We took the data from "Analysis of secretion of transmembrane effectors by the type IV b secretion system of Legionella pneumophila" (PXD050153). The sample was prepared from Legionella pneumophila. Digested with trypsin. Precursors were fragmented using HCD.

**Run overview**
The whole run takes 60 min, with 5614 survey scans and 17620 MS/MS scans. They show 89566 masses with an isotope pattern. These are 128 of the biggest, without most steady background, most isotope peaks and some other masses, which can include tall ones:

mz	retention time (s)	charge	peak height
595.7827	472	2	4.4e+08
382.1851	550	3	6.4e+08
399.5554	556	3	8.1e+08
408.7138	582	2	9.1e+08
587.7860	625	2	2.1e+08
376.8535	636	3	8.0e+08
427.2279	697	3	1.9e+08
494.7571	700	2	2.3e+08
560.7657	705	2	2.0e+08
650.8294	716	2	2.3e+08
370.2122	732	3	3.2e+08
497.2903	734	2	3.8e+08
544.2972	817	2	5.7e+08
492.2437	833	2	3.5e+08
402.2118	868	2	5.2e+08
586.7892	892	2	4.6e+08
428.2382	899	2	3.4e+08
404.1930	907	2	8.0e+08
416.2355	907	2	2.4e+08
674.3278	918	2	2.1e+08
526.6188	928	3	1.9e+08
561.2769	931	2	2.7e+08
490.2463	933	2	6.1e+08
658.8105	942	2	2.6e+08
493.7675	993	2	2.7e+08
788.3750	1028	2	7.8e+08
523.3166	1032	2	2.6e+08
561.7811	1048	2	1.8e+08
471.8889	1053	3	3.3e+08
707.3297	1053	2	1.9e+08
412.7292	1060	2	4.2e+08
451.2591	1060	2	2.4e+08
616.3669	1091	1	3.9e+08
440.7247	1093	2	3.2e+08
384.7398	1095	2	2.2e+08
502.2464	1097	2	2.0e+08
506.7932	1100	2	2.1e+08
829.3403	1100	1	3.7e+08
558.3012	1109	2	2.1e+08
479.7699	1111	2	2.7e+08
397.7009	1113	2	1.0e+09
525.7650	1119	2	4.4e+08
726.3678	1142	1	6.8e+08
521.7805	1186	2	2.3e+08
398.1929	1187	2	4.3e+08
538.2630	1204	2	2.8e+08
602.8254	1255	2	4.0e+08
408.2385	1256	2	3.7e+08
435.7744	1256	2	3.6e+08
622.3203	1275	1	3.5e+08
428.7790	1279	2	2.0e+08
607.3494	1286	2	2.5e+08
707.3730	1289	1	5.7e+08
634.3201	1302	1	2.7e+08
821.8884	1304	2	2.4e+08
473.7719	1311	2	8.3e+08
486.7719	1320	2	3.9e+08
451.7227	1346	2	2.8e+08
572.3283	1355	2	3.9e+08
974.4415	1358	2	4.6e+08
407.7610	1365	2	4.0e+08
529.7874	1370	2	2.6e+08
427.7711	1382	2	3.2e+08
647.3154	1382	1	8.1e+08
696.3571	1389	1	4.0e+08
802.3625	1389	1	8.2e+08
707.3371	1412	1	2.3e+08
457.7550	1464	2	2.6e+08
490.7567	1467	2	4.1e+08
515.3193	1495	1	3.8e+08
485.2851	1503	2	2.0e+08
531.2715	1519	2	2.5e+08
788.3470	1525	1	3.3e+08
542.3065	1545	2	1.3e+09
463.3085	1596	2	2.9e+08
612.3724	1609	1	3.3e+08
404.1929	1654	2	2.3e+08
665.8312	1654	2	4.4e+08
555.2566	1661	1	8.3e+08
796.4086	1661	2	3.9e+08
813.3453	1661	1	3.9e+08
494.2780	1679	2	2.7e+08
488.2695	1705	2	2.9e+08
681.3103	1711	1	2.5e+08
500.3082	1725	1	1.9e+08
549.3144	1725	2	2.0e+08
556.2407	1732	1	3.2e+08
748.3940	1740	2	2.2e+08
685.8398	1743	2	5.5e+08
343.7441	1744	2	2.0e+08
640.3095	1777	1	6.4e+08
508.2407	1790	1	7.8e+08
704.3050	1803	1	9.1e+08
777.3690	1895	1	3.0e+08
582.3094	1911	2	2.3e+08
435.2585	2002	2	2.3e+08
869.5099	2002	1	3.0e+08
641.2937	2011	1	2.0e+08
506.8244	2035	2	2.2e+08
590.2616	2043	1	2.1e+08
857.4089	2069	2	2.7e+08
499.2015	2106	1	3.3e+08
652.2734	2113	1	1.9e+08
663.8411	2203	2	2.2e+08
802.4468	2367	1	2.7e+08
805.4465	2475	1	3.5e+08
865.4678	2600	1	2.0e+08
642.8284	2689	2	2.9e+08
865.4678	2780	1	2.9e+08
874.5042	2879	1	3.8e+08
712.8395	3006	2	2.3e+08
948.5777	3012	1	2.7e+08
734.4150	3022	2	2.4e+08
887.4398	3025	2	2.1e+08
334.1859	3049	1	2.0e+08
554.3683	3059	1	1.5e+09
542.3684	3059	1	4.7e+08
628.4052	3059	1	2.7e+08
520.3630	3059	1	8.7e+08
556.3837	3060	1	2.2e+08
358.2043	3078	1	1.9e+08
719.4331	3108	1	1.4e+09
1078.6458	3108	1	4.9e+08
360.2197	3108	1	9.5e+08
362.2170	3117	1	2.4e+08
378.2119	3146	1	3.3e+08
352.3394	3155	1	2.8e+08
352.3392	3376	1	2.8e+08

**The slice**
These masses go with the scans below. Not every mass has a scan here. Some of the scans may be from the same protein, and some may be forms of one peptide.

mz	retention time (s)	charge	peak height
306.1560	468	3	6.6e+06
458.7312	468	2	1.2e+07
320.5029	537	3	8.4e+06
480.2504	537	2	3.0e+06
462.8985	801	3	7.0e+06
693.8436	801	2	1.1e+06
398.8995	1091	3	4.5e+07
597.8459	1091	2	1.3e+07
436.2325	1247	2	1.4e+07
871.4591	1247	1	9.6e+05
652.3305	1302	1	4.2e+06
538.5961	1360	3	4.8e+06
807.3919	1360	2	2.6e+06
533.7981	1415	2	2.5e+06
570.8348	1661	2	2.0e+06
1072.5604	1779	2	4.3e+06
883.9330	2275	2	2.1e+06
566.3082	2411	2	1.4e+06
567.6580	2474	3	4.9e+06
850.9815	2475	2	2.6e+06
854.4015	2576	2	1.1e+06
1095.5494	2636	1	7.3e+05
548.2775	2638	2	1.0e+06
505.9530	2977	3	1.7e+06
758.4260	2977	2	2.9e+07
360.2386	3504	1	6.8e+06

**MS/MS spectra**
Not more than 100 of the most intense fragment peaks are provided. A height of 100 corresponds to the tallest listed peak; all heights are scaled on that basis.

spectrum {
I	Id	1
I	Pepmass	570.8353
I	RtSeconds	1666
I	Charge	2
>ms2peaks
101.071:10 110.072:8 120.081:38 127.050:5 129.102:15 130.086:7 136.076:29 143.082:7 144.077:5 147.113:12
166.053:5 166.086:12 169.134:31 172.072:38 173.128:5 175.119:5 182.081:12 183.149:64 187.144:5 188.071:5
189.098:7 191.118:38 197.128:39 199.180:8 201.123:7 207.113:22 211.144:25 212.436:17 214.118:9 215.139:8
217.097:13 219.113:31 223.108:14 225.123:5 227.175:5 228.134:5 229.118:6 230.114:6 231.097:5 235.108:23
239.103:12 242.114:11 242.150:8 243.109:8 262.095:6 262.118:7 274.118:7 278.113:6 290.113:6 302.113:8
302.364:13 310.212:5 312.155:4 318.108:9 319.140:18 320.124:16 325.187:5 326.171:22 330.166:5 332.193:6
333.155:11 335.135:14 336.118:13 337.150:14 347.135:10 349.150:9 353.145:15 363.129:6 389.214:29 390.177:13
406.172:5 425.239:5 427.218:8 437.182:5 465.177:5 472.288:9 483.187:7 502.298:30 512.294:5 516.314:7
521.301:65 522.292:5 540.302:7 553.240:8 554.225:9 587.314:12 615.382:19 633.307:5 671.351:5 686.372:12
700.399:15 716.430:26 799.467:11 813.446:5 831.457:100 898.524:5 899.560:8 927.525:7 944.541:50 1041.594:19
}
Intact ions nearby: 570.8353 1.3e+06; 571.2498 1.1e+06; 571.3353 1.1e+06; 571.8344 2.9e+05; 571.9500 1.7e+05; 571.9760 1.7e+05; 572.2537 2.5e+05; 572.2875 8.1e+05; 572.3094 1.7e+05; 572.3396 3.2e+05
Fragment annotation: 101.071 is imm(Q), 129.102 is y1-H2O, 130.086 is y1-NH3, 147.113 is y1, 169.134 is a2, 197.128 is b2, 228.134 is internal IGG, 243.109 is internal GGQ, 310.212 is b3, 312.155 is internal IDT-H2O, 326.171 is internal PID, 330.166 is internal IDT, 332.193 is y3, 389.214 is y4, 425.239 is b4, 427.218 is internal PIDT, 502.298 is y5, 512.294 is y10-H2O²⁺, 521.301 is y10²⁺, 540.302 is internal PIDTI, 615.382 is y6, 716.430 is y7, 813.446 is y8-H2O, 831.457 is y8, 944.541 is y9, 1041.594 is y10
Peptide candidates:
* VPIDTIIGGQK (0.99)
Source protein: Acyl-coenzyme A dehydrogenase (JBJ86_06495, A0AAN5T0Y3)

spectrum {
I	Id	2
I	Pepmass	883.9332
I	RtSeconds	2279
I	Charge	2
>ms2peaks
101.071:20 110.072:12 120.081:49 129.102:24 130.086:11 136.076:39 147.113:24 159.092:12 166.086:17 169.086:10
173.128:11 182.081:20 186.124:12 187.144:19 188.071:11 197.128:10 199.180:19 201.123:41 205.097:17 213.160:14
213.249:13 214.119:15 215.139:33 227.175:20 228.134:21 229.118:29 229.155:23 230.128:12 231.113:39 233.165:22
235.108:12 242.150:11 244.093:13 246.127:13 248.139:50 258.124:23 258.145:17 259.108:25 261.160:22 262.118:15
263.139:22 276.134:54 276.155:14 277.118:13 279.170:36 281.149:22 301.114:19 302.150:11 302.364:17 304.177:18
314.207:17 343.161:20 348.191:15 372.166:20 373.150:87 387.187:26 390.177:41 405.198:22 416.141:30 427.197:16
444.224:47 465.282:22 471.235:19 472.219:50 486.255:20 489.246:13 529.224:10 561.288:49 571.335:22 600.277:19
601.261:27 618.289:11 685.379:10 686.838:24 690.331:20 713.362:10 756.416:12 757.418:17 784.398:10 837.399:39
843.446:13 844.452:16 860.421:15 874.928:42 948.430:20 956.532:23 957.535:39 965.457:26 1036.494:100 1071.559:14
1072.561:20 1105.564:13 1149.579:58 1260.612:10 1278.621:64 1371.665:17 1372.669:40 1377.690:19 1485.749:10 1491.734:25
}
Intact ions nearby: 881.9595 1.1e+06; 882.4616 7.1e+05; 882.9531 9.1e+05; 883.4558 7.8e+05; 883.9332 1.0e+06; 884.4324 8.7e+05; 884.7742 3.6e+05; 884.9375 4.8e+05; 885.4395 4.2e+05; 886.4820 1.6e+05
Fragment annotation: 101.071 is a1, 120.081 is imm(F), 129.102 is y1-H2O, 130.086 is y1-NH3, 147.113 is y1, 186.124 is internal NV-CO, 201.123 is internal VE-CO, 214.119 is internal NV, 229.118 is internal VE, 248.139 is a2, 258.124 is b2-H2O, 258.145 is y2-H2O, 259.108 is b2-NH3, 262.118 is internal FN, 276.134 is b2, 276.155 is y2, 277.118 is internal FE, 343.161 is internal NVE, 372.166 is b3-H2O, 373.150 is b3-NH3, 387.187 is y3-H2O, 390.177 is b3, 405.198 is y3, 471.235 is b4-H2O, 472.219 is b4-NH3, 486.255 is y4-H2O, 489.246 is b4, 561.288 is y5, 600.277 is b5-H2O, 601.261 is b5-NH3, 618.289 is b5, 690.331 is y6, 713.362 is b6-H2O, 784.398 is b7-H2O, 837.399 is y7, 874.928 is parent-H2O²⁺, 948.430 is y8-NH3, 965.457 is y8, 1036.494 is y9, 1149.579 is y10, 1260.612 is y11-H2O, 1278.621 is y11, 1377.690 is y12
Peptide candidates:
* QFNVEIAQFEGVEEK (0.99)
Source protein: Acyl-coenzyme A dehydrogenase (JBJ86_06495, A0AAN5T0Y3)

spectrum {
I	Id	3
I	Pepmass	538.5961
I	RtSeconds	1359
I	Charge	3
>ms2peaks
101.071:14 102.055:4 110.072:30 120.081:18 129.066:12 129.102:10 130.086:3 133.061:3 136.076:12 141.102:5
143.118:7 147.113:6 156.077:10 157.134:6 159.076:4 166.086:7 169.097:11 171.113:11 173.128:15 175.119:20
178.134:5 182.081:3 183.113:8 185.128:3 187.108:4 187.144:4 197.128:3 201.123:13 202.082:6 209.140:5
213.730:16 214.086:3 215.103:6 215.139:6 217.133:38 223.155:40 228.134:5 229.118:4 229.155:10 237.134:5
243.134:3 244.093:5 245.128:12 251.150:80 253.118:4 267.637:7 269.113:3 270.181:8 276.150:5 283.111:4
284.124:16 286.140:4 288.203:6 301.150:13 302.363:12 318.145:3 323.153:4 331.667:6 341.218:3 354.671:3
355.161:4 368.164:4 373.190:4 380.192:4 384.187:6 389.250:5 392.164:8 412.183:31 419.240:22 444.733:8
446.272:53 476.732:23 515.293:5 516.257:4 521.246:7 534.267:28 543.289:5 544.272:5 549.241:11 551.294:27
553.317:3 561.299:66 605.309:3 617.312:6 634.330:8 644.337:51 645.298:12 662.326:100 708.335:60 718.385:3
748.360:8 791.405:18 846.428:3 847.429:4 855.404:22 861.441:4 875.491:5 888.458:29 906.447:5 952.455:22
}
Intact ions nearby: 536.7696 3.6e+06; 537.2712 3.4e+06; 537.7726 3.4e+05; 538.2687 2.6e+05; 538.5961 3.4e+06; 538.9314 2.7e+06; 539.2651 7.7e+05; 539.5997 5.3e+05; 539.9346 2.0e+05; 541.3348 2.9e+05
Fragment annotation: 101.071 is imm(Q), 110.072 is imm(H), 120.081 is imm(F), 141.102 is internal PA-CO, 159.076 is internal GT, 169.097 is internal PA, 175.119 is y1, 187.144 is internal TL-CO, 197.128 is internal TL-H2O, 215.139 is internal TL, 217.133 is internal PF-CO, 223.155 is a2, 244.093 is internal DQ, 245.128 is internal PF, 251.150 is b2, 267.637 is b5²⁺, 284.124 is internal PAD, 288.203 is y2, 323.153 is b6-NH3²⁺, 331.667 is b6²⁺, 354.671 is y6²⁺, 373.190 is internal QPF, 380.192 is b7²⁺, 389.250 is y3, 392.164 is internal PFM[+15.9949], 412.183 is internal PADQ, 419.240 is b4, 444.733 is y8-CH4SO²⁺, 446.272 is y4, 476.732 is y8²⁺, 516.257 is b5-H2O, 534.267 is b5, 543.289 is y5-H2O, 544.272 is y5-NH3, 561.299 is y5, 634.330 is a6, 644.337 is y6-CH4SO, 645.298 is b6-NH3, 662.326 is b6, 708.335 is y6, 791.405 is y7-CH4SO, 855.404 is y7, 888.458 is y8-CH4SO, 906.447 is b8, 952.455 is y8
Peptide candidates:
* HLPADQPFM[+15.9949]N[+0.9840]GTLR (0.99)
Source protein: Acyl-coenzyme A dehydrogenase (JBJ86_06495, A0AAN5T0Y3)

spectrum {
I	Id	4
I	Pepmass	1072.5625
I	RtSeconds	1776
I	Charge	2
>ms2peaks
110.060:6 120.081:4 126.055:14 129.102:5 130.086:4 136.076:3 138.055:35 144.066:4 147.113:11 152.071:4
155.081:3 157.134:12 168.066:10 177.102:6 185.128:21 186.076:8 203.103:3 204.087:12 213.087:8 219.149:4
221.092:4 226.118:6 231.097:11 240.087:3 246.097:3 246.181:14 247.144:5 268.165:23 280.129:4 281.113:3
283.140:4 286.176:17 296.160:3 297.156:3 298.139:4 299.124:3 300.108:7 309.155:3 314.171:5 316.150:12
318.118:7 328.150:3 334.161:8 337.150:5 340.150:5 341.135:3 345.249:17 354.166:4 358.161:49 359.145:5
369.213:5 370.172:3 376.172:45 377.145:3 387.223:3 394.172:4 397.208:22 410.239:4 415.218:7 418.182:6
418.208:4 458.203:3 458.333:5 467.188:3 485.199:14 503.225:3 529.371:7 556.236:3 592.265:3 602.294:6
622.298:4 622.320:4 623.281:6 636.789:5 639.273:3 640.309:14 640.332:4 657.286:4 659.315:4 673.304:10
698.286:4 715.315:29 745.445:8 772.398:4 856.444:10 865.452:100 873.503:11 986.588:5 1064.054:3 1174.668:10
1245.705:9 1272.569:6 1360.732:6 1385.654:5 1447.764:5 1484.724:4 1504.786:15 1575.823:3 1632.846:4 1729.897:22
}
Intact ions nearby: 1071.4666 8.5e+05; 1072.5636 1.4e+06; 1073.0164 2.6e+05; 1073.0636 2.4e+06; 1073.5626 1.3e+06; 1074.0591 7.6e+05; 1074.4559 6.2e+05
Fragment annotation: 129.102 is y1-H2O, 130.086 is y1-NH3, 147.113 is y1, 155.081 is internal PG, 157.134 is a2, 185.128 is b2, 203.103 is internal TE-CO, 213.087 is internal TE-H2O, 226.118 is internal PGA, 231.097 is internal TE, 246.181 is y2, 268.165 is b3-H2O, 283.140 is internal PGAG, 286.176 is b3, 296.160 is internal EAI-H2O, 314.171 is internal EAI, 328.150 is internal TEP, 345.249 is y3, 370.172 is internal PGAGS, 387.223 is a4, 397.208 is b4-H2O, 415.218 is b4, 458.333 is y4, 485.199 is internal PGAGSD, 529.371 is y5, 622.320 is b7-H2O, 640.332 is b7, 745.445 is y7, 856.444 is y18-H2O²⁺, 865.452 is y18²⁺, 873.503 is y8, 986.588 is y9, 1174.668 is y11, 1245.705 is y12, 1360.732 is y13, 1447.764 is y14, 1504.786 is y15, 1575.823 is y16, 1632.846 is y17, 1729.897 is y18
Peptide candidates:
* ALTEPGAGSDATSIQSEAIVVK (0.99)
Source protein: Acyl-coenzyme A dehydrogenase (JBJ86_06495, A0AAN5T0Y3)

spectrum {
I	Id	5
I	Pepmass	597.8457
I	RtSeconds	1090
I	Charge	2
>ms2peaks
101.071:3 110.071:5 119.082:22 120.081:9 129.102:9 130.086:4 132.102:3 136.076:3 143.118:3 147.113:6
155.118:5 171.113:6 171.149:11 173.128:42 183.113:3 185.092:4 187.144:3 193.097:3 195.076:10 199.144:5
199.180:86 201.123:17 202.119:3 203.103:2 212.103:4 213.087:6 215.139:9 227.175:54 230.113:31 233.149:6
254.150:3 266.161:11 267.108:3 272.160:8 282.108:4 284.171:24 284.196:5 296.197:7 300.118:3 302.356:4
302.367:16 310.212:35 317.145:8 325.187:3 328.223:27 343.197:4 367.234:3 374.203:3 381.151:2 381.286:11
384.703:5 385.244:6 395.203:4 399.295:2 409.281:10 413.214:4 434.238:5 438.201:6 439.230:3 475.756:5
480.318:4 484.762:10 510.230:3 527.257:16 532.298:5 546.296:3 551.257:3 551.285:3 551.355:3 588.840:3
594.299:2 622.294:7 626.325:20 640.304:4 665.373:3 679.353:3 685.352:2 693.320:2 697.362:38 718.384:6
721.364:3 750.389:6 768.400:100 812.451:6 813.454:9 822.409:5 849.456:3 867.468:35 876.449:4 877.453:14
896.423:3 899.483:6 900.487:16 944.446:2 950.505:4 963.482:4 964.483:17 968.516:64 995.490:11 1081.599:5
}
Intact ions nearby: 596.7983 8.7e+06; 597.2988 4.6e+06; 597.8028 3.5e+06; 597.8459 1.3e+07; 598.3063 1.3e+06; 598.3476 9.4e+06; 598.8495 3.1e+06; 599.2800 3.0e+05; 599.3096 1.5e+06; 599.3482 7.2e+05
Fragment annotation: 110.071 is imm(H), 129.102 is y1-H2O, 130.086 is y1-NH3, 143.118 is internal VA-CO, 147.113 is y1, 171.113 is internal VA, 173.128 is internal TV-CO, 183.113 is internal TV-H2O, 187.144 is internal LT-CO, 199.180 is a2, 201.123 is internal TV, 215.139 is internal LT, 227.175 is b2, 254.150 is internal TVA-H2O, 266.161 is y2-H2O, 267.108 is internal EH, 272.160 is internal TVA, 284.171 is y2, 310.212 is b3-H2O, 328.223 is b3, 343.197 is internal TVAA, 381.151 is internal NEH, 384.703 is y7²⁺, 385.244 is internal LTVA, 395.203 is y3-H2O, 409.281 is b4-H2O, 413.214 is y3, 434.238 is y8²⁺, 475.756 is y9-H2O²⁺, 480.318 is b5-H2O, 484.762 is y9²⁺, 510.230 is y4-NH3, 527.257 is y4, 532.298 is y10-H2O²⁺, 551.355 is b6-H2O, 588.840 is parent-H2O²⁺, 626.325 is y5, 679.353 is y6-H2O, 697.362 is y6, 750.389 is y7-H2O, 768.400 is y7, 849.456 is y8-H2O, 867.468 is y8, 950.505 is y9-H2O, 968.516 is y9, 1081.599 is y10
Peptide candidates:
* LLTVAAVNEHK (0.99)
Source protein: Acyl-coenzyme A dehydrogenase (JBJ86_06495, A0AAN5T0Y3)
Likely also present: TQSPDLLSGM[+15.9949]K (2+), giving 230.113 is b2, 317.145 is b3, 438.201 is y4, 551.285 is y5, 876.449 is y8, 963.482 is y9

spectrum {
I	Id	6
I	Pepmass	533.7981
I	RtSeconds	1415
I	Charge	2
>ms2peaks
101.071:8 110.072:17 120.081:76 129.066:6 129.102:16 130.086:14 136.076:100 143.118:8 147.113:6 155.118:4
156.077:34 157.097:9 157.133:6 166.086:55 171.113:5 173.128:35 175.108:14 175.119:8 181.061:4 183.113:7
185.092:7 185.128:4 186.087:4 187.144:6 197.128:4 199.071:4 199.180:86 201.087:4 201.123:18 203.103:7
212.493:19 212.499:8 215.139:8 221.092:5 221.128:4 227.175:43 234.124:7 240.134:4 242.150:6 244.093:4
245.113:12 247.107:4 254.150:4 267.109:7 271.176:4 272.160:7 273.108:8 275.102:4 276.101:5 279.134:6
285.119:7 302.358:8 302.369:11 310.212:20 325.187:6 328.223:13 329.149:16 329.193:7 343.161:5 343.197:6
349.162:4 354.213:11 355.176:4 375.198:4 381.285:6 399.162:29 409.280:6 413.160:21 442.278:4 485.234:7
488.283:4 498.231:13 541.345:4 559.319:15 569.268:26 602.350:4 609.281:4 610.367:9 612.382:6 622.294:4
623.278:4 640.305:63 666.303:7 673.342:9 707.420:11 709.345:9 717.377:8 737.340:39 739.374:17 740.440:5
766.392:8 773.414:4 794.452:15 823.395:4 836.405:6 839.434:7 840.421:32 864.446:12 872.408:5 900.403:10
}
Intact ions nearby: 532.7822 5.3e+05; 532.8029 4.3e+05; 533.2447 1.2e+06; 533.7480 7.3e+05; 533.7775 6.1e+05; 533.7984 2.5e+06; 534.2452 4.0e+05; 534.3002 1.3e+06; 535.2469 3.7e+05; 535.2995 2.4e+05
Relative to scan 5, this peptide measures about 128.10 Da lighter. Shared peaks include that scan's b2 and b3. Moved by the same mass: that scan's y2 to 156.077 (y1 here), y3 to 285.119 (y2 here), y4 to 399.162 (y3 here), y5 to 498.231 (y4 here), y6 to 569.268 (y5 here).
Fragment annotation: 110.072 is imm(H), 156.077 is y1, 199.180 is a2, 227.175 is b2, 242.150 is internal VAA, 254.150 is internal TVA-H2O, 267.109 is y2-H2O, 272.160 is internal TVA, 285.119 is y2, 310.212 is b3-H2O, 328.223 is b3, 343.161 is internal VNE, 343.197 is internal TVAA, 399.162 is y3, 409.280 is b4-H2O, 498.231 is y4, 569.268 is y5, 622.294 is y6-H2O, 623.278 is y6-NH3, 640.305 is y6, 739.374 is y7, 823.395 is y8-NH3, 840.421 is y8
Peptide candidates:
* LLTVAAVNEH (0.99)
Source protein: Acyl-coenzyme A dehydrogenase (JBJ86_06495, A0AAN5T0Y3)

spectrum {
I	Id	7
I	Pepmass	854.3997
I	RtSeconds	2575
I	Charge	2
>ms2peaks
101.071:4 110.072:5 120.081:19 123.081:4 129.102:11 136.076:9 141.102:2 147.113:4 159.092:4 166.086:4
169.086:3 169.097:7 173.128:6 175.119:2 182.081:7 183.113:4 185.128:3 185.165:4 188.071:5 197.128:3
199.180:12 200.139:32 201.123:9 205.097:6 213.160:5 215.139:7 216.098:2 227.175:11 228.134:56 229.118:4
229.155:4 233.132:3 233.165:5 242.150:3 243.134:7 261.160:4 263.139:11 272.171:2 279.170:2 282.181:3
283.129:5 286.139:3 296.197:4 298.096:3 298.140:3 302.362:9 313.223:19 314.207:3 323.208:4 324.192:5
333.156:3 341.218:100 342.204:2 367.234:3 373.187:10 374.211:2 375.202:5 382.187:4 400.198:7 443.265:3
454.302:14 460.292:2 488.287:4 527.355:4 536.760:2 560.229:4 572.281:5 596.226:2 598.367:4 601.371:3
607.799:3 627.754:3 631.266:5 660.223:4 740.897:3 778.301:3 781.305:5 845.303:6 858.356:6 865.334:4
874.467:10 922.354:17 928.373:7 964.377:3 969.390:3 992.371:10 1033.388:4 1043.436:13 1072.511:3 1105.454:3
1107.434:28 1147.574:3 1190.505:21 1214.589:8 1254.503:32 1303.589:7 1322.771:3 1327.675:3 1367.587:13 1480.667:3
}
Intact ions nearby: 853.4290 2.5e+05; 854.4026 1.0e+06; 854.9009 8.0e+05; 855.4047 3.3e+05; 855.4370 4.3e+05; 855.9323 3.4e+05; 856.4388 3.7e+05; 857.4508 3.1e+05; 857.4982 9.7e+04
Fragment annotation: 101.071 is imm(Q), 110.072 is imm(H), 120.081 is imm(F), 166.086 is y1, 199.180 is internal LL-CO, 200.139 is a2, 205.097 is internal FG, 227.175 is internal LL, 228.134 is b2, 233.165 is internal IF-CO, 261.160 is internal IF, 263.139 is y2, 298.096 is internal C[+57.0215]H, 313.223 is a3, 323.208 is b3-H2O, 324.192 is b3-NH3, 333.156 is internal FGQ, 341.218 is b3, 382.187 is y3-H2O, 400.198 is y3, 454.302 is b4, 560.229 is y4, 601.371 is b5, 627.754 is y11²⁺, 631.266 is y5, 778.301 is y6, 858.356 is y8-CH4SO, 865.334 is y7, 922.354 is y8, 1033.388 is y9-NH3, 1043.436 is y10-CH4SO, 1107.434 is y10, 1190.505 is y11-CH4SO, 1254.503 is y11, 1303.589 is y12-CH4SO, 1367.587 is y12, 1480.667 is y13
Peptide candidates:
* NLLIFGQGSM[+15.9949]AC[+57.0215]HPF (0.99)
Source protein: Acyl-coenzyme A dehydrogenase (JBJ86_06495, A0AAN5T0Y3)

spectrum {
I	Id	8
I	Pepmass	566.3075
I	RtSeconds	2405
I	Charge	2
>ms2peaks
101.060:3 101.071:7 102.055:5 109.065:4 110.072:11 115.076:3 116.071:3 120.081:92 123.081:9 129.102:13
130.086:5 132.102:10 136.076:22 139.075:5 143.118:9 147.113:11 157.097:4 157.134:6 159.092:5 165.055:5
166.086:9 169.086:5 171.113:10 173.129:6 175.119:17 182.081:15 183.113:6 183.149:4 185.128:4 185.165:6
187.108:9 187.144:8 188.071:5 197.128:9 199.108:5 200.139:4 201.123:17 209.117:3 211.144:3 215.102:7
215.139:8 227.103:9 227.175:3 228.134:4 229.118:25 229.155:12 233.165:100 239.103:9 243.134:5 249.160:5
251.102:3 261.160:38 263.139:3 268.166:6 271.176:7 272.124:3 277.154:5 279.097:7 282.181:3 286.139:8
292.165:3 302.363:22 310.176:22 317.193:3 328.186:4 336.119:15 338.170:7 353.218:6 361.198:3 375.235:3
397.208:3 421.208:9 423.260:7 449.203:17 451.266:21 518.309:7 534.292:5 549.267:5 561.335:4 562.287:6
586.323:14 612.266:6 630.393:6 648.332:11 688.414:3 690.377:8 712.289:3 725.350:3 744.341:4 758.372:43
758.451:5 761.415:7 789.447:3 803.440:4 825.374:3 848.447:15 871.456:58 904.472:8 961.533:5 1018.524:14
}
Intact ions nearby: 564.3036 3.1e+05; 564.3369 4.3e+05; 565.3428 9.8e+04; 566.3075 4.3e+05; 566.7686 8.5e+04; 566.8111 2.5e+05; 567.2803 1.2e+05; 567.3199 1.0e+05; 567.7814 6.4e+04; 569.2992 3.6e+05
Fragment annotation: 120.081 is imm(F), 129.102 is y1-H2O, 130.086 is y1-NH3, 136.076 is imm(Y), 143.118 is internal IG-CO, 147.113 is y1, 171.113 is internal IG, 233.165 is a2, 249.160 is internal YL-CO, 251.102 is internal DY-CO, 261.160 is b2, 277.154 is internal YL, 279.097 is internal DY, 286.139 is internal IGD, 292.165 is y2-H2O, 310.176 is y2, 336.119 is internal GDY, 423.260 is y3, 449.203 is internal IGDY, 586.323 is y4, 758.372 is y6, 871.456 is y7, 1018.524 is y8
Peptide candidates:
* LFIGDYLYK (0.98)
Source protein: Acyl-coenzyme A dehydrogenase (JBJ86_06495, A0AAN5T0Y3)

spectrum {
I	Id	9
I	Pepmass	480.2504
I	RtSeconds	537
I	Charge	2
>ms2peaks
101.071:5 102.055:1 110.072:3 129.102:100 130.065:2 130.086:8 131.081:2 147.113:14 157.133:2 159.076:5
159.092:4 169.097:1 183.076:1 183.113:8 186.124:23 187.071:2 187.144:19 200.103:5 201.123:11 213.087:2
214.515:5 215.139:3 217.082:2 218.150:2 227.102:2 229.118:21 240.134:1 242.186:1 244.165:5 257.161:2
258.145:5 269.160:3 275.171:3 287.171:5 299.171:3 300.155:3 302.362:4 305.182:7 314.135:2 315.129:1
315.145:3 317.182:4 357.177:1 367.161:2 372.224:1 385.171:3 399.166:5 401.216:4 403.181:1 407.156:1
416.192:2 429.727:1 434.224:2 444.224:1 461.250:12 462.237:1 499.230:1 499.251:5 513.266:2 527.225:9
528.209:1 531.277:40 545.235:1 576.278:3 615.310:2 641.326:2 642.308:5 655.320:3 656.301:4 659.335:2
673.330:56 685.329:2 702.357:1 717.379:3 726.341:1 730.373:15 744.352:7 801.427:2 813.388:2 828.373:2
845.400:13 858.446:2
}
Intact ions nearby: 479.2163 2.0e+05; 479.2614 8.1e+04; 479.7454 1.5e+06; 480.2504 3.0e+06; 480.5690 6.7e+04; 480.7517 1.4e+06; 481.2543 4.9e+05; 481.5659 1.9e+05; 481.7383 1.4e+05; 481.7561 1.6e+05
Fragment annotation: 101.071 is imm(Q), 129.102 is y1-H2O, 130.086 is y1-NH3, 131.081 is a2, 147.113 is y1, 159.076 is b2, 159.092 is imm(W), 257.161 is y2-H2O, 258.145 is y2-NH3, 269.160 is b3-H2O, 275.171 is y2, 287.171 is b3, 399.166 is internal PDW, 401.216 is y6²⁺, 429.727 is y7²⁺, 444.224 is y3-NH3, 461.250 is y3, 499.251 is b5, 527.225 is internal PDWQ, 576.278 is y4, 655.320 is y5-H2O, 656.301 is y5-NH3, 673.330 is y5, 685.329 is b6, 801.427 is y6, 813.388 is b7, 858.446 is y7
Peptide candidates:
* TGKPDWQK (0.99)
Source protein: Acyl-coenzyme A dehydrogenase (JBJ86_06495, A0AAN5T0Y3)

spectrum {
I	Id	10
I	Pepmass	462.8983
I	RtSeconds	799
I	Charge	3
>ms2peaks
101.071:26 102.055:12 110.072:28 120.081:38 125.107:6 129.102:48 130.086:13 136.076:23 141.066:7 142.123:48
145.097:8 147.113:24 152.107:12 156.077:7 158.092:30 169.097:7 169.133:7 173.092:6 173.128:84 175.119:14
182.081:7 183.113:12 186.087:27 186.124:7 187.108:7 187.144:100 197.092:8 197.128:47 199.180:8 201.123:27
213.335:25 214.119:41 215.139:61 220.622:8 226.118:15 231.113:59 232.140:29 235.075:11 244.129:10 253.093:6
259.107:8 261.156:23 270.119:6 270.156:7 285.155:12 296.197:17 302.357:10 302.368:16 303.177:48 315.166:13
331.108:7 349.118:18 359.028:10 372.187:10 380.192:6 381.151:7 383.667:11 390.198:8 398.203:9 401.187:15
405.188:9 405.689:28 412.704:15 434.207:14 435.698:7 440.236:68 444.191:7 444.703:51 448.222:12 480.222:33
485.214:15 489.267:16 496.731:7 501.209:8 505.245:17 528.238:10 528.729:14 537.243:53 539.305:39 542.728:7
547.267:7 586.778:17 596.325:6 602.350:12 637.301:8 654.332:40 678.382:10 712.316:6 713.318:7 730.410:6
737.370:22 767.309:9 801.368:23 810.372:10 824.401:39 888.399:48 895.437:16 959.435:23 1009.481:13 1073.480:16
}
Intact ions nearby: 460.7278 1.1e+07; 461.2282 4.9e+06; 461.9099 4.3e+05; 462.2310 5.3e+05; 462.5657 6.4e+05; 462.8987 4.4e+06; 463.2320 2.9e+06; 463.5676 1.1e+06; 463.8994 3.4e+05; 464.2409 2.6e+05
Fragment annotation: 110.072 is imm(H), 158.092 is y1-NH3, 173.128 is internal TV-CO, 175.119 is y1, 183.113 is internal TV-H2O, 186.087 is internal NA, 186.124 is internal VN-CO, 187.144 is a2, 197.128 is b2-H2O, 201.123 is internal TV, 214.119 is internal VN, 215.139 is b2, 220.622 is y4²⁺, 232.140 is y2, 235.075 is internal SM[+15.9949], 270.156 is y5²⁺, 285.155 is internal VNA, 296.197 is b3-H2O, 303.177 is y3, 315.166 is internal TVN, 372.187 is internal VNAS, 401.187 is y7²⁺, 412.704 is y8-CH4SO²⁺, 435.698 is y8-H2O²⁺, 440.236 is y4, 444.703 is y8²⁺, 448.222 is y9-CH4SO²⁺, 480.222 is y9²⁺, 505.245 is y10-CH4SO²⁺, 528.238 is y10-H2O²⁺, 528.729 is y10-NH3²⁺, 537.243 is y10²⁺, 539.305 is y5, 586.778 is y11²⁺, 637.301 is y12²⁺, 654.332 is y6, 737.370 is y7-CH4SO, 801.368 is y7, 824.401 is y8-CH4SO, 888.399 is y8, 895.437 is y9-CH4SO, 959.435 is y9, 1009.481 is y10-CH4SO, 1073.480 is y10
Peptide candidates:
* ITVNASM[+15.9949]DVHAGR (0.99)
Source protein: Acyl-coenzyme A dehydrogenase (JBJ86_06495, A0AAN5T0Y3)

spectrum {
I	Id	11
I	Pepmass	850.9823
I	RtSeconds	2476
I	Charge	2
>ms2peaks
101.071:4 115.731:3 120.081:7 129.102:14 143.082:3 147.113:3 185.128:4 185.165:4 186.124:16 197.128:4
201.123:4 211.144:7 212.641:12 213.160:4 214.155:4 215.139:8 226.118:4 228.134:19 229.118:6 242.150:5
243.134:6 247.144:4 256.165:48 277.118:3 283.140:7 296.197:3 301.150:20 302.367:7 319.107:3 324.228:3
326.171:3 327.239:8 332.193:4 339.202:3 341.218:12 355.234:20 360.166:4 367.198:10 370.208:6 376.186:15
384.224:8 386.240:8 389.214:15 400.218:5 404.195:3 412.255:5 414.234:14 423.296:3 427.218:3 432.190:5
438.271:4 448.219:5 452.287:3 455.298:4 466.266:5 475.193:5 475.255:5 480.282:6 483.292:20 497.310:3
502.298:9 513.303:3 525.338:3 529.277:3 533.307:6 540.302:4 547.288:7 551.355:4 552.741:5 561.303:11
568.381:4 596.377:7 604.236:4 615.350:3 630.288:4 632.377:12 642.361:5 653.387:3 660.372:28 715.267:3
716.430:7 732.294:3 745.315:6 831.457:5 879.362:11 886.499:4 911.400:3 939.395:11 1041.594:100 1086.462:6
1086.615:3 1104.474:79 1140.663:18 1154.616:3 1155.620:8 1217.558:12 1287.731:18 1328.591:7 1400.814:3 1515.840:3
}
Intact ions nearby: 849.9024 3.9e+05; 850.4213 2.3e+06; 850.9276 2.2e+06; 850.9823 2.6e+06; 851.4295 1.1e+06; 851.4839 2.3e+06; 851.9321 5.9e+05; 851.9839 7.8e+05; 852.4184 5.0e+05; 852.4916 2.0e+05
Compared with scan 1, the neutral mass is about 560.29 Da heavier. Recurring here: that scan's y1, y3, y4, y5, y7, y8 and y10.
Fragment annotation: 101.071 is imm(Q), 120.081 is imm(F), 129.102 is y1-H2O, 147.113 is y1, 186.124 is b2, 228.134 is internal IGG, 283.140 is b3-H2O, 301.150 is b3, 326.171 is internal PID, 332.193 is y3, 341.218 is internal IIGG, 376.186 is internal DIF, 386.240 is a4, 389.214 is y4, 414.234 is b4, 427.218 is internal PIDT, 475.255 is internal DIFV, 502.298 is y5, 533.307 is a5, 540.302 is internal PIDTI, 561.303 is b5, 632.377 is a6, 642.361 is b6-H2O, 653.387 is internal PIDTII, 660.372 is b6, 716.430 is y7, 831.457 is y8, 1041.594 is y10, 1140.663 is y11, 1287.731 is y12, 1400.814 is y13, 1515.840 is y14
Peptide candidates:
* GKDIFVPIDTIIGGQK (0.99)
Source protein: Acyl-coenzyme A dehydrogenase (JBJ86_06495, A0AAN5T0Y3)

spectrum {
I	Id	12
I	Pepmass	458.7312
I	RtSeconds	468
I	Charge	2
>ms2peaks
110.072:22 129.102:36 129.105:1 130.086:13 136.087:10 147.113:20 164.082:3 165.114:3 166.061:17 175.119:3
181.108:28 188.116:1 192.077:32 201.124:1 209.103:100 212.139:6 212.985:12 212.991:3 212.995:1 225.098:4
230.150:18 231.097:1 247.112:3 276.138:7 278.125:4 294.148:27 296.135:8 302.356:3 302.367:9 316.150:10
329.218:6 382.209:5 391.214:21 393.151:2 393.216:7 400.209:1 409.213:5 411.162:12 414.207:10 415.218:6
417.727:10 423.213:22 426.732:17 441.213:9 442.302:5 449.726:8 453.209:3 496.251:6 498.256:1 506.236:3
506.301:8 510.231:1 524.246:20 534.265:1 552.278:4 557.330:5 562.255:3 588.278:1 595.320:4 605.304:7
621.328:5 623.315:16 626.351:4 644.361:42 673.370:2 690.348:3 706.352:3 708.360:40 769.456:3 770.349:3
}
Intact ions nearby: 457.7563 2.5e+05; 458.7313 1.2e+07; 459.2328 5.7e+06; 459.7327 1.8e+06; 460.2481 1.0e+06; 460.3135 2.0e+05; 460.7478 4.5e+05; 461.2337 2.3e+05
Fragment annotation: 110.072 is imm(H), 129.102 is y1-H2O, 130.086 is y1-NH3, 147.113 is y1, 181.108 is a2, 209.103 is b2, 225.098 is internal HS, 230.150 is y2-CH4SO, 247.112 is internal VM[+15.9949], 276.138 is y2-H2O, 278.125 is b3-H2O, 294.148 is y2, 296.135 is b3, 316.150 is internal SDI, 329.218 is y3-CH4SO, 391.214 is y7-CH4SO²⁺, 393.151 is b4-H2O, 393.216 is y3, 411.162 is b4, 414.207 is y7-H2O²⁺, 415.218 is internal SDIV, 423.213 is y7²⁺, 426.732 is parent-CH4SO²⁺, 442.302 is y4-CH4SO, 449.726 is parent-H2O²⁺, 453.209 is internal HSDI, 496.251 is a5, 506.236 is b5-H2O, 506.301 is y4, 524.246 is b5, 557.330 is y5-CH4SO, 595.320 is a6, 605.304 is b6-H2O, 621.328 is y5, 623.315 is b6, 644.361 is y6-CH4SO, 690.348 is y6-H2O, 706.352 is b7-CH4SO, 708.360 is y6, 770.349 is b7
Peptide candidates:
* AHSDIVM[+15.9949]K (0.99)
Source protein: Acyl-coenzyme A dehydrogenase (JBJ86_06495, A0AAN5T0Y3)

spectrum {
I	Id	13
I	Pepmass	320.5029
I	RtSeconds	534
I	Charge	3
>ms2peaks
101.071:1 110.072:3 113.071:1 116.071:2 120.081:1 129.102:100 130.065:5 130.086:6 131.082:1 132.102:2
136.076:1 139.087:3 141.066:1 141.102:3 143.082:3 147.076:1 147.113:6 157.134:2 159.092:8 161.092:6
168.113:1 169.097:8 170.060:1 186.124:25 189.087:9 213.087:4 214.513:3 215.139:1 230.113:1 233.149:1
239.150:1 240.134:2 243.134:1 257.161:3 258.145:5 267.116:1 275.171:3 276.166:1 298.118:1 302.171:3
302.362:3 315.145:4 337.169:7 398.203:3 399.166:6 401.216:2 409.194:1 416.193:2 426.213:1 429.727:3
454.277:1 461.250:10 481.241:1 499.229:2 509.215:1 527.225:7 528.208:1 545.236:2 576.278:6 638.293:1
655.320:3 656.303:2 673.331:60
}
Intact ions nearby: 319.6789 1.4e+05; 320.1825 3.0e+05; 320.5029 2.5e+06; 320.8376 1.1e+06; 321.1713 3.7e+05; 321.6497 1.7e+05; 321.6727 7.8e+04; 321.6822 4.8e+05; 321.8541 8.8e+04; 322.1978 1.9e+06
The same neutral mass as scan 9, in a different charge state and at about the same time. Shared peaks include that scan's y1, y2, y3, y4, y5, y6²⁺ and y7²⁺.
Fragment annotation: 101.071 is imm(Q), 129.102 is y1-H2O, 130.086 is y1-NH3, 131.082 is a2, 141.066 is b2-H2O, 147.113 is y1, 159.092 is imm(W), 257.161 is y2-H2O, 258.145 is y2-NH3, 275.171 is y2, 337.169 is y5²⁺, 398.203 is internal GKPD, 399.166 is internal PDW, 401.216 is y6²⁺, 429.727 is y7²⁺, 461.250 is y3, 481.241 is b5-H2O, 527.225 is internal PDWQ, 576.278 is y4, 655.320 is y5-H2O, 656.303 is y5-NH3, 673.331 is y5
Peptide candidates:
* TGKPDWQK (0.99)
Source protein: Acyl-coenzyme A dehydrogenase (JBJ86_06495, A0AAN5T0Y3)

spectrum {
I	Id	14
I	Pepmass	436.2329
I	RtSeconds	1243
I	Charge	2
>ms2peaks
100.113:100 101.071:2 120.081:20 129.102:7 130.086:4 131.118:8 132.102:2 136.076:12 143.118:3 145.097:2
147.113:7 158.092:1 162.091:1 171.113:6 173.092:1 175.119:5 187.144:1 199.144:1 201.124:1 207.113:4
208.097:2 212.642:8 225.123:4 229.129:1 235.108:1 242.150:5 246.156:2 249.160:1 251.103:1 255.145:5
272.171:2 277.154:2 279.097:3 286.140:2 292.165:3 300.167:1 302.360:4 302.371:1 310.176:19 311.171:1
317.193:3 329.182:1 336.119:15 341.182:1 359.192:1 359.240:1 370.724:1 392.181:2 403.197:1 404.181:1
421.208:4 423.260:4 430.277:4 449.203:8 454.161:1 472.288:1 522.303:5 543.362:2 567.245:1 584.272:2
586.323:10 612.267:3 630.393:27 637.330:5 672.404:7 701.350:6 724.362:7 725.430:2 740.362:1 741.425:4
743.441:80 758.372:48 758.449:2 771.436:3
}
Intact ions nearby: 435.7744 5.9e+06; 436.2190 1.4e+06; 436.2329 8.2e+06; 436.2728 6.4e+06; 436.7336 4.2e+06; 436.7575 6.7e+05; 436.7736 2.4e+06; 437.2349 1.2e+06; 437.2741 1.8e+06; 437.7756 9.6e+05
Against scan 8, this peptide measures about 260.15 Da lighter. Recurring here: scan 8's y1, y2, y3, y4 and y6.
Fragment annotation: 129.102 is y1-H2O, 130.086 is y1-NH3, 136.076 is imm(Y), 143.118 is a2, 147.113 is y1, 171.113 is b2, 286.140 is b3, 292.165 is y2-H2O, 310.176 is y2, 336.119 is internal GDY, 392.181 is internal DYL, 421.208 is a4, 423.260 is y3, 449.203 is b4, 586.323 is y4, 701.350 is y5, 740.362 is y6-H2O, 758.372 is y6
Peptide candidates:
* IGDYLYK (0.99)
Source protein: Acyl-coenzyme A dehydrogenase (JBJ86_06495, A0AAN5T0Y3)

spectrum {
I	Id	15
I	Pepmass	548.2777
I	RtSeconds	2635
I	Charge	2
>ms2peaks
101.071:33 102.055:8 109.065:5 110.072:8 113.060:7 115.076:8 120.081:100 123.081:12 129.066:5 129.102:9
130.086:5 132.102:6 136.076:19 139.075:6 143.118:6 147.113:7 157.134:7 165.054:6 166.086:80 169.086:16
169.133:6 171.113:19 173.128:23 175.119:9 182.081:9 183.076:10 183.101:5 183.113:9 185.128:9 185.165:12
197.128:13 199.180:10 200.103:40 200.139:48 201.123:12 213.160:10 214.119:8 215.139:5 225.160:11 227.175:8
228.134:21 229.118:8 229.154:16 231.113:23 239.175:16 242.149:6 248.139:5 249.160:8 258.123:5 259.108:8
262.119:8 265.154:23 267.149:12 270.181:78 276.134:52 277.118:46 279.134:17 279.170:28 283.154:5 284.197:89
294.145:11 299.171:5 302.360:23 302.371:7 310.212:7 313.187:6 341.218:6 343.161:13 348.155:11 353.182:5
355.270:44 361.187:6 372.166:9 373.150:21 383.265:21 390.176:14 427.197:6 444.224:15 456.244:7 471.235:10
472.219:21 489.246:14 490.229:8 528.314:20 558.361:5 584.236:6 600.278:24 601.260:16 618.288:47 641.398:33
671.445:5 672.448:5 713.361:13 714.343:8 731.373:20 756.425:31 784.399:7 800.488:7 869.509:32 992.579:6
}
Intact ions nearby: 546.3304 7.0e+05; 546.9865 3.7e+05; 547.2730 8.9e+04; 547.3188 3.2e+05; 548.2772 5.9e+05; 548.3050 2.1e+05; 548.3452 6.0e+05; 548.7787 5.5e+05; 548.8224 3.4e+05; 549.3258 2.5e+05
Compared with scan 2, the neutral mass is about 671.31 Da lighter. Recurring here: that scan's b2, b3, b4 and b5. Moved by the same mass: scan 2's y7 to 166.086 (y1 here), y8 to 294.145 (y2 here).
Fragment annotation: 101.071 is a1, 102.055 is imm(E), 120.081 is imm(F), 166.086 is y1, 248.139 is a2, 258.123 is b2-H2O, 259.108 is b2-NH3, 276.134 is b2, 277.118 is y2-NH3, 294.145 is y2, 313.187 is internal IAQ, 343.161 is internal NVE, 348.155 is y3-NH3, 361.187 is internal FNV, 372.166 is b3-H2O, 373.150 is b3-NH3, 390.176 is b3, 456.244 is internal NVEI, 471.235 is b4-H2O, 472.219 is b4-NH3, 489.246 is b4, 490.229 is internal FNVE, 600.278 is b5-H2O, 601.260 is b5-NH3, 618.288 is b5, 713.361 is b6-H2O, 714.343 is b6-NH3, 731.373 is b6, 784.399 is b7-H2O
Peptide candidates:
* QFNVEIAQF (0.99)
Source protein: Acyl-coenzyme A dehydrogenase (JBJ86_06495, A0AAN5T0Y3)

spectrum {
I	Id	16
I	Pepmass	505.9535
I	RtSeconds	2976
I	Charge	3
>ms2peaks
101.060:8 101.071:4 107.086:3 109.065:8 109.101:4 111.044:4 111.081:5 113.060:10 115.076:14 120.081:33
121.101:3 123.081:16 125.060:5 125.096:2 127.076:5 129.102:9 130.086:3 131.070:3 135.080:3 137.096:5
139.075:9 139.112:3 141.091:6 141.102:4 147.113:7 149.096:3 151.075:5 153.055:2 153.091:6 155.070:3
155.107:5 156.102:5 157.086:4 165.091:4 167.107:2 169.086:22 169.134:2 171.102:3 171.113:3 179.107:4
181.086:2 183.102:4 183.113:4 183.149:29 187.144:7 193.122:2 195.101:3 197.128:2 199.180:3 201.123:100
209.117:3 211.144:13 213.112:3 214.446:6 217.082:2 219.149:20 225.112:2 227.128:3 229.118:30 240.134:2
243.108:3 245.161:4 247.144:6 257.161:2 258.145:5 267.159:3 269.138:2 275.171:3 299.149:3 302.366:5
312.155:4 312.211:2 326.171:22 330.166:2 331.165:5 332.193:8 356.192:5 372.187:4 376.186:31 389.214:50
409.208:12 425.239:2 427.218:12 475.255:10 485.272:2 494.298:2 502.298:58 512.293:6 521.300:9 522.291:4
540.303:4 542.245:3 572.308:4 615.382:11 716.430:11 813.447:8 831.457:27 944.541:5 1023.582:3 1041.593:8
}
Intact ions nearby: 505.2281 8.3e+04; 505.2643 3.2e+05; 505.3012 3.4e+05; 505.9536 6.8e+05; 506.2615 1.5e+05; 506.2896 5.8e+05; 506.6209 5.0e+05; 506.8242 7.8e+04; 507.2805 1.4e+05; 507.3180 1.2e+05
Relative to scan 11, the neutral mass is about 185.11 Da lighter. The peaks in common include that scan's y1, y3, y4, y5, y7, y8 and y10. Moved by the same mass: scan 11's b4 to 229.118 (b2 here), b5 to 376.186 (b3 here), b6 to 475.255 (b4 here).
Fragment annotation: 101.071 is imm(Q), 120.081 is imm(F), 129.102 is y1-H2O, 130.086 is y1-NH3, 147.113 is y1, 169.134 is internal VP-CO, 171.113 is internal IG, 183.149 is internal PI-CO, 197.128 is internal VP, 201.123 is a2, 211.144 is internal PI, 217.082 is internal DT, 219.149 is internal FV-CO, 229.118 is b2, 243.108 is internal GGQ, 247.144 is internal FV, 257.161 is y2-H2O, 258.145 is y2-NH3, 275.171 is y2, 312.155 is internal IDT-H2O, 326.171 is internal PID, 330.166 is internal IDT, 332.193 is y3, 356.192 is internal IGGQ, 372.187 is y4-NH3, 376.186 is b3, 389.214 is y4, 425.239 is internal VPID, 427.218 is internal PIDT, 475.255 is b4, 485.272 is y5-NH3, 502.298 is y5, 512.293 is y10-H2O²⁺, 521.300 is y10²⁺, 540.303 is internal PIDTI, 572.308 is b5, 615.382 is y6, 716.430 is y7, 813.447 is y8-H2O, 831.457 is y8, 944.541 is y9, 1023.582 is y10-H2O, 1041.593 is y10
Peptide candidates:
* DIFVPIDTIIGGQK (0.99)
Source protein: Acyl-coenzyme A dehydrogenase (JBJ86_06495, A0AAN5T0Y3)

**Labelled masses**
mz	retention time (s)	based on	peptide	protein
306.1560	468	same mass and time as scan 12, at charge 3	AHSDIVM[+15.9949]K	Acyl-coenzyme A dehydrogenase (A0AAN5T0Y3)
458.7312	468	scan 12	AHSDIVM[+15.9949]K	Acyl-coenzyme A dehydrogenase (A0AAN5T0Y3)
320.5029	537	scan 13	TGKPDWQK	Acyl-coenzyme A dehydrogenase (A0AAN5T0Y3)
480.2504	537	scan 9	TGKPDWQK	Acyl-coenzyme A dehydrogenase (A0AAN5T0Y3)
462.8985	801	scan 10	ITVNASM[+15.9949]DVHAGR	Acyl-coenzyme A dehydrogenase (A0AAN5T0Y3)
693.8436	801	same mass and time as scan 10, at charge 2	ITVNASM[+15.9949]DVHAGR	Acyl-coenzyme A dehydrogenase (A0AAN5T0Y3)
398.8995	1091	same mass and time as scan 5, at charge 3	LLTVAAVNEHK	Acyl-coenzyme A dehydrogenase (A0AAN5T0Y3)
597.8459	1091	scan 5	LLTVAAVNEHK	Acyl-coenzyme A dehydrogenase (A0AAN5T0Y3)
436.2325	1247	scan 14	IGDYLYK	Acyl-coenzyme A dehydrogenase (A0AAN5T0Y3)
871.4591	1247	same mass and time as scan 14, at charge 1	IGDYLYK	Acyl-coenzyme A dehydrogenase (A0AAN5T0Y3)
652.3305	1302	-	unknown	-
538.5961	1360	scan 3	HLPADQPFM[+15.9949]N[+0.9840]GTLR	Acyl-coenzyme A dehydrogenase (A0AAN5T0Y3)
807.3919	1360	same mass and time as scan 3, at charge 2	HLPADQPFM[+15.9949]N[+0.9840]GTLR	Acyl-coenzyme A dehydrogenase (A0AAN5T0Y3)
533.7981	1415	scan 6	LLTVAAVNEH	Acyl-coenzyme A dehydrogenase (A0AAN5T0Y3)
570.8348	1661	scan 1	VPIDTIIGGQK	Acyl-coenzyme A dehydrogenase (A0AAN5T0Y3)
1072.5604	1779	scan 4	ALTEPGAGSDATSIQSEAIVVK	Acyl-coenzyme A dehydrogenase (A0AAN5T0Y3)
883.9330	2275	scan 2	QFNVEIAQFEGVEEK	Acyl-coenzyme A dehydrogenase (A0AAN5T0Y3)
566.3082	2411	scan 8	LFIGDYLYK	Acyl-coenzyme A dehydrogenase (A0AAN5T0Y3)
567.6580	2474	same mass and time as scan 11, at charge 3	GKDIFVPIDTIIGGQK	Acyl-coenzyme A dehydrogenase (A0AAN5T0Y3)
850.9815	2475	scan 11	GKDIFVPIDTIIGGQK	Acyl-coenzyme A dehydrogenase (A0AAN5T0Y3)
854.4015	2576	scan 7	NLLIFGQGSM[+15.9949]AC[+57.0215]HPF	Acyl-coenzyme A dehydrogenase (A0AAN5T0Y3)
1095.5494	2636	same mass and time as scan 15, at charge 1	QFNVEIAQF	Acyl-coenzyme A dehydrogenase (A0AAN5T0Y3)
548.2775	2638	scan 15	QFNVEIAQF	Acyl-coenzyme A dehydrogenase (A0AAN5T0Y3)
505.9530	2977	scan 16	DIFVPIDTIIGGQK	Acyl-coenzyme A dehydrogenase (A0AAN5T0Y3)
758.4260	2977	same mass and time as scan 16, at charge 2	DIFVPIDTIIGGQK	Acyl-coenzyme A dehydrogenase (A0AAN5T0Y3)
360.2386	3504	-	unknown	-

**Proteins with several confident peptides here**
- Scans 1, 2, 3, 4, 5, 6, 7, 8, 9, 10, 11, 12, 13, 14, 15 and 16: 15 peptides of Acyl-coenzyme A dehydrogenase (JBJ86_06495, A0AAN5T0Y3). These scans cover residues 69-77, 107-114, 183-190, 240-261, 329-358, 403-417, 433-443, 462-474 and 506-520 of its 812 residues.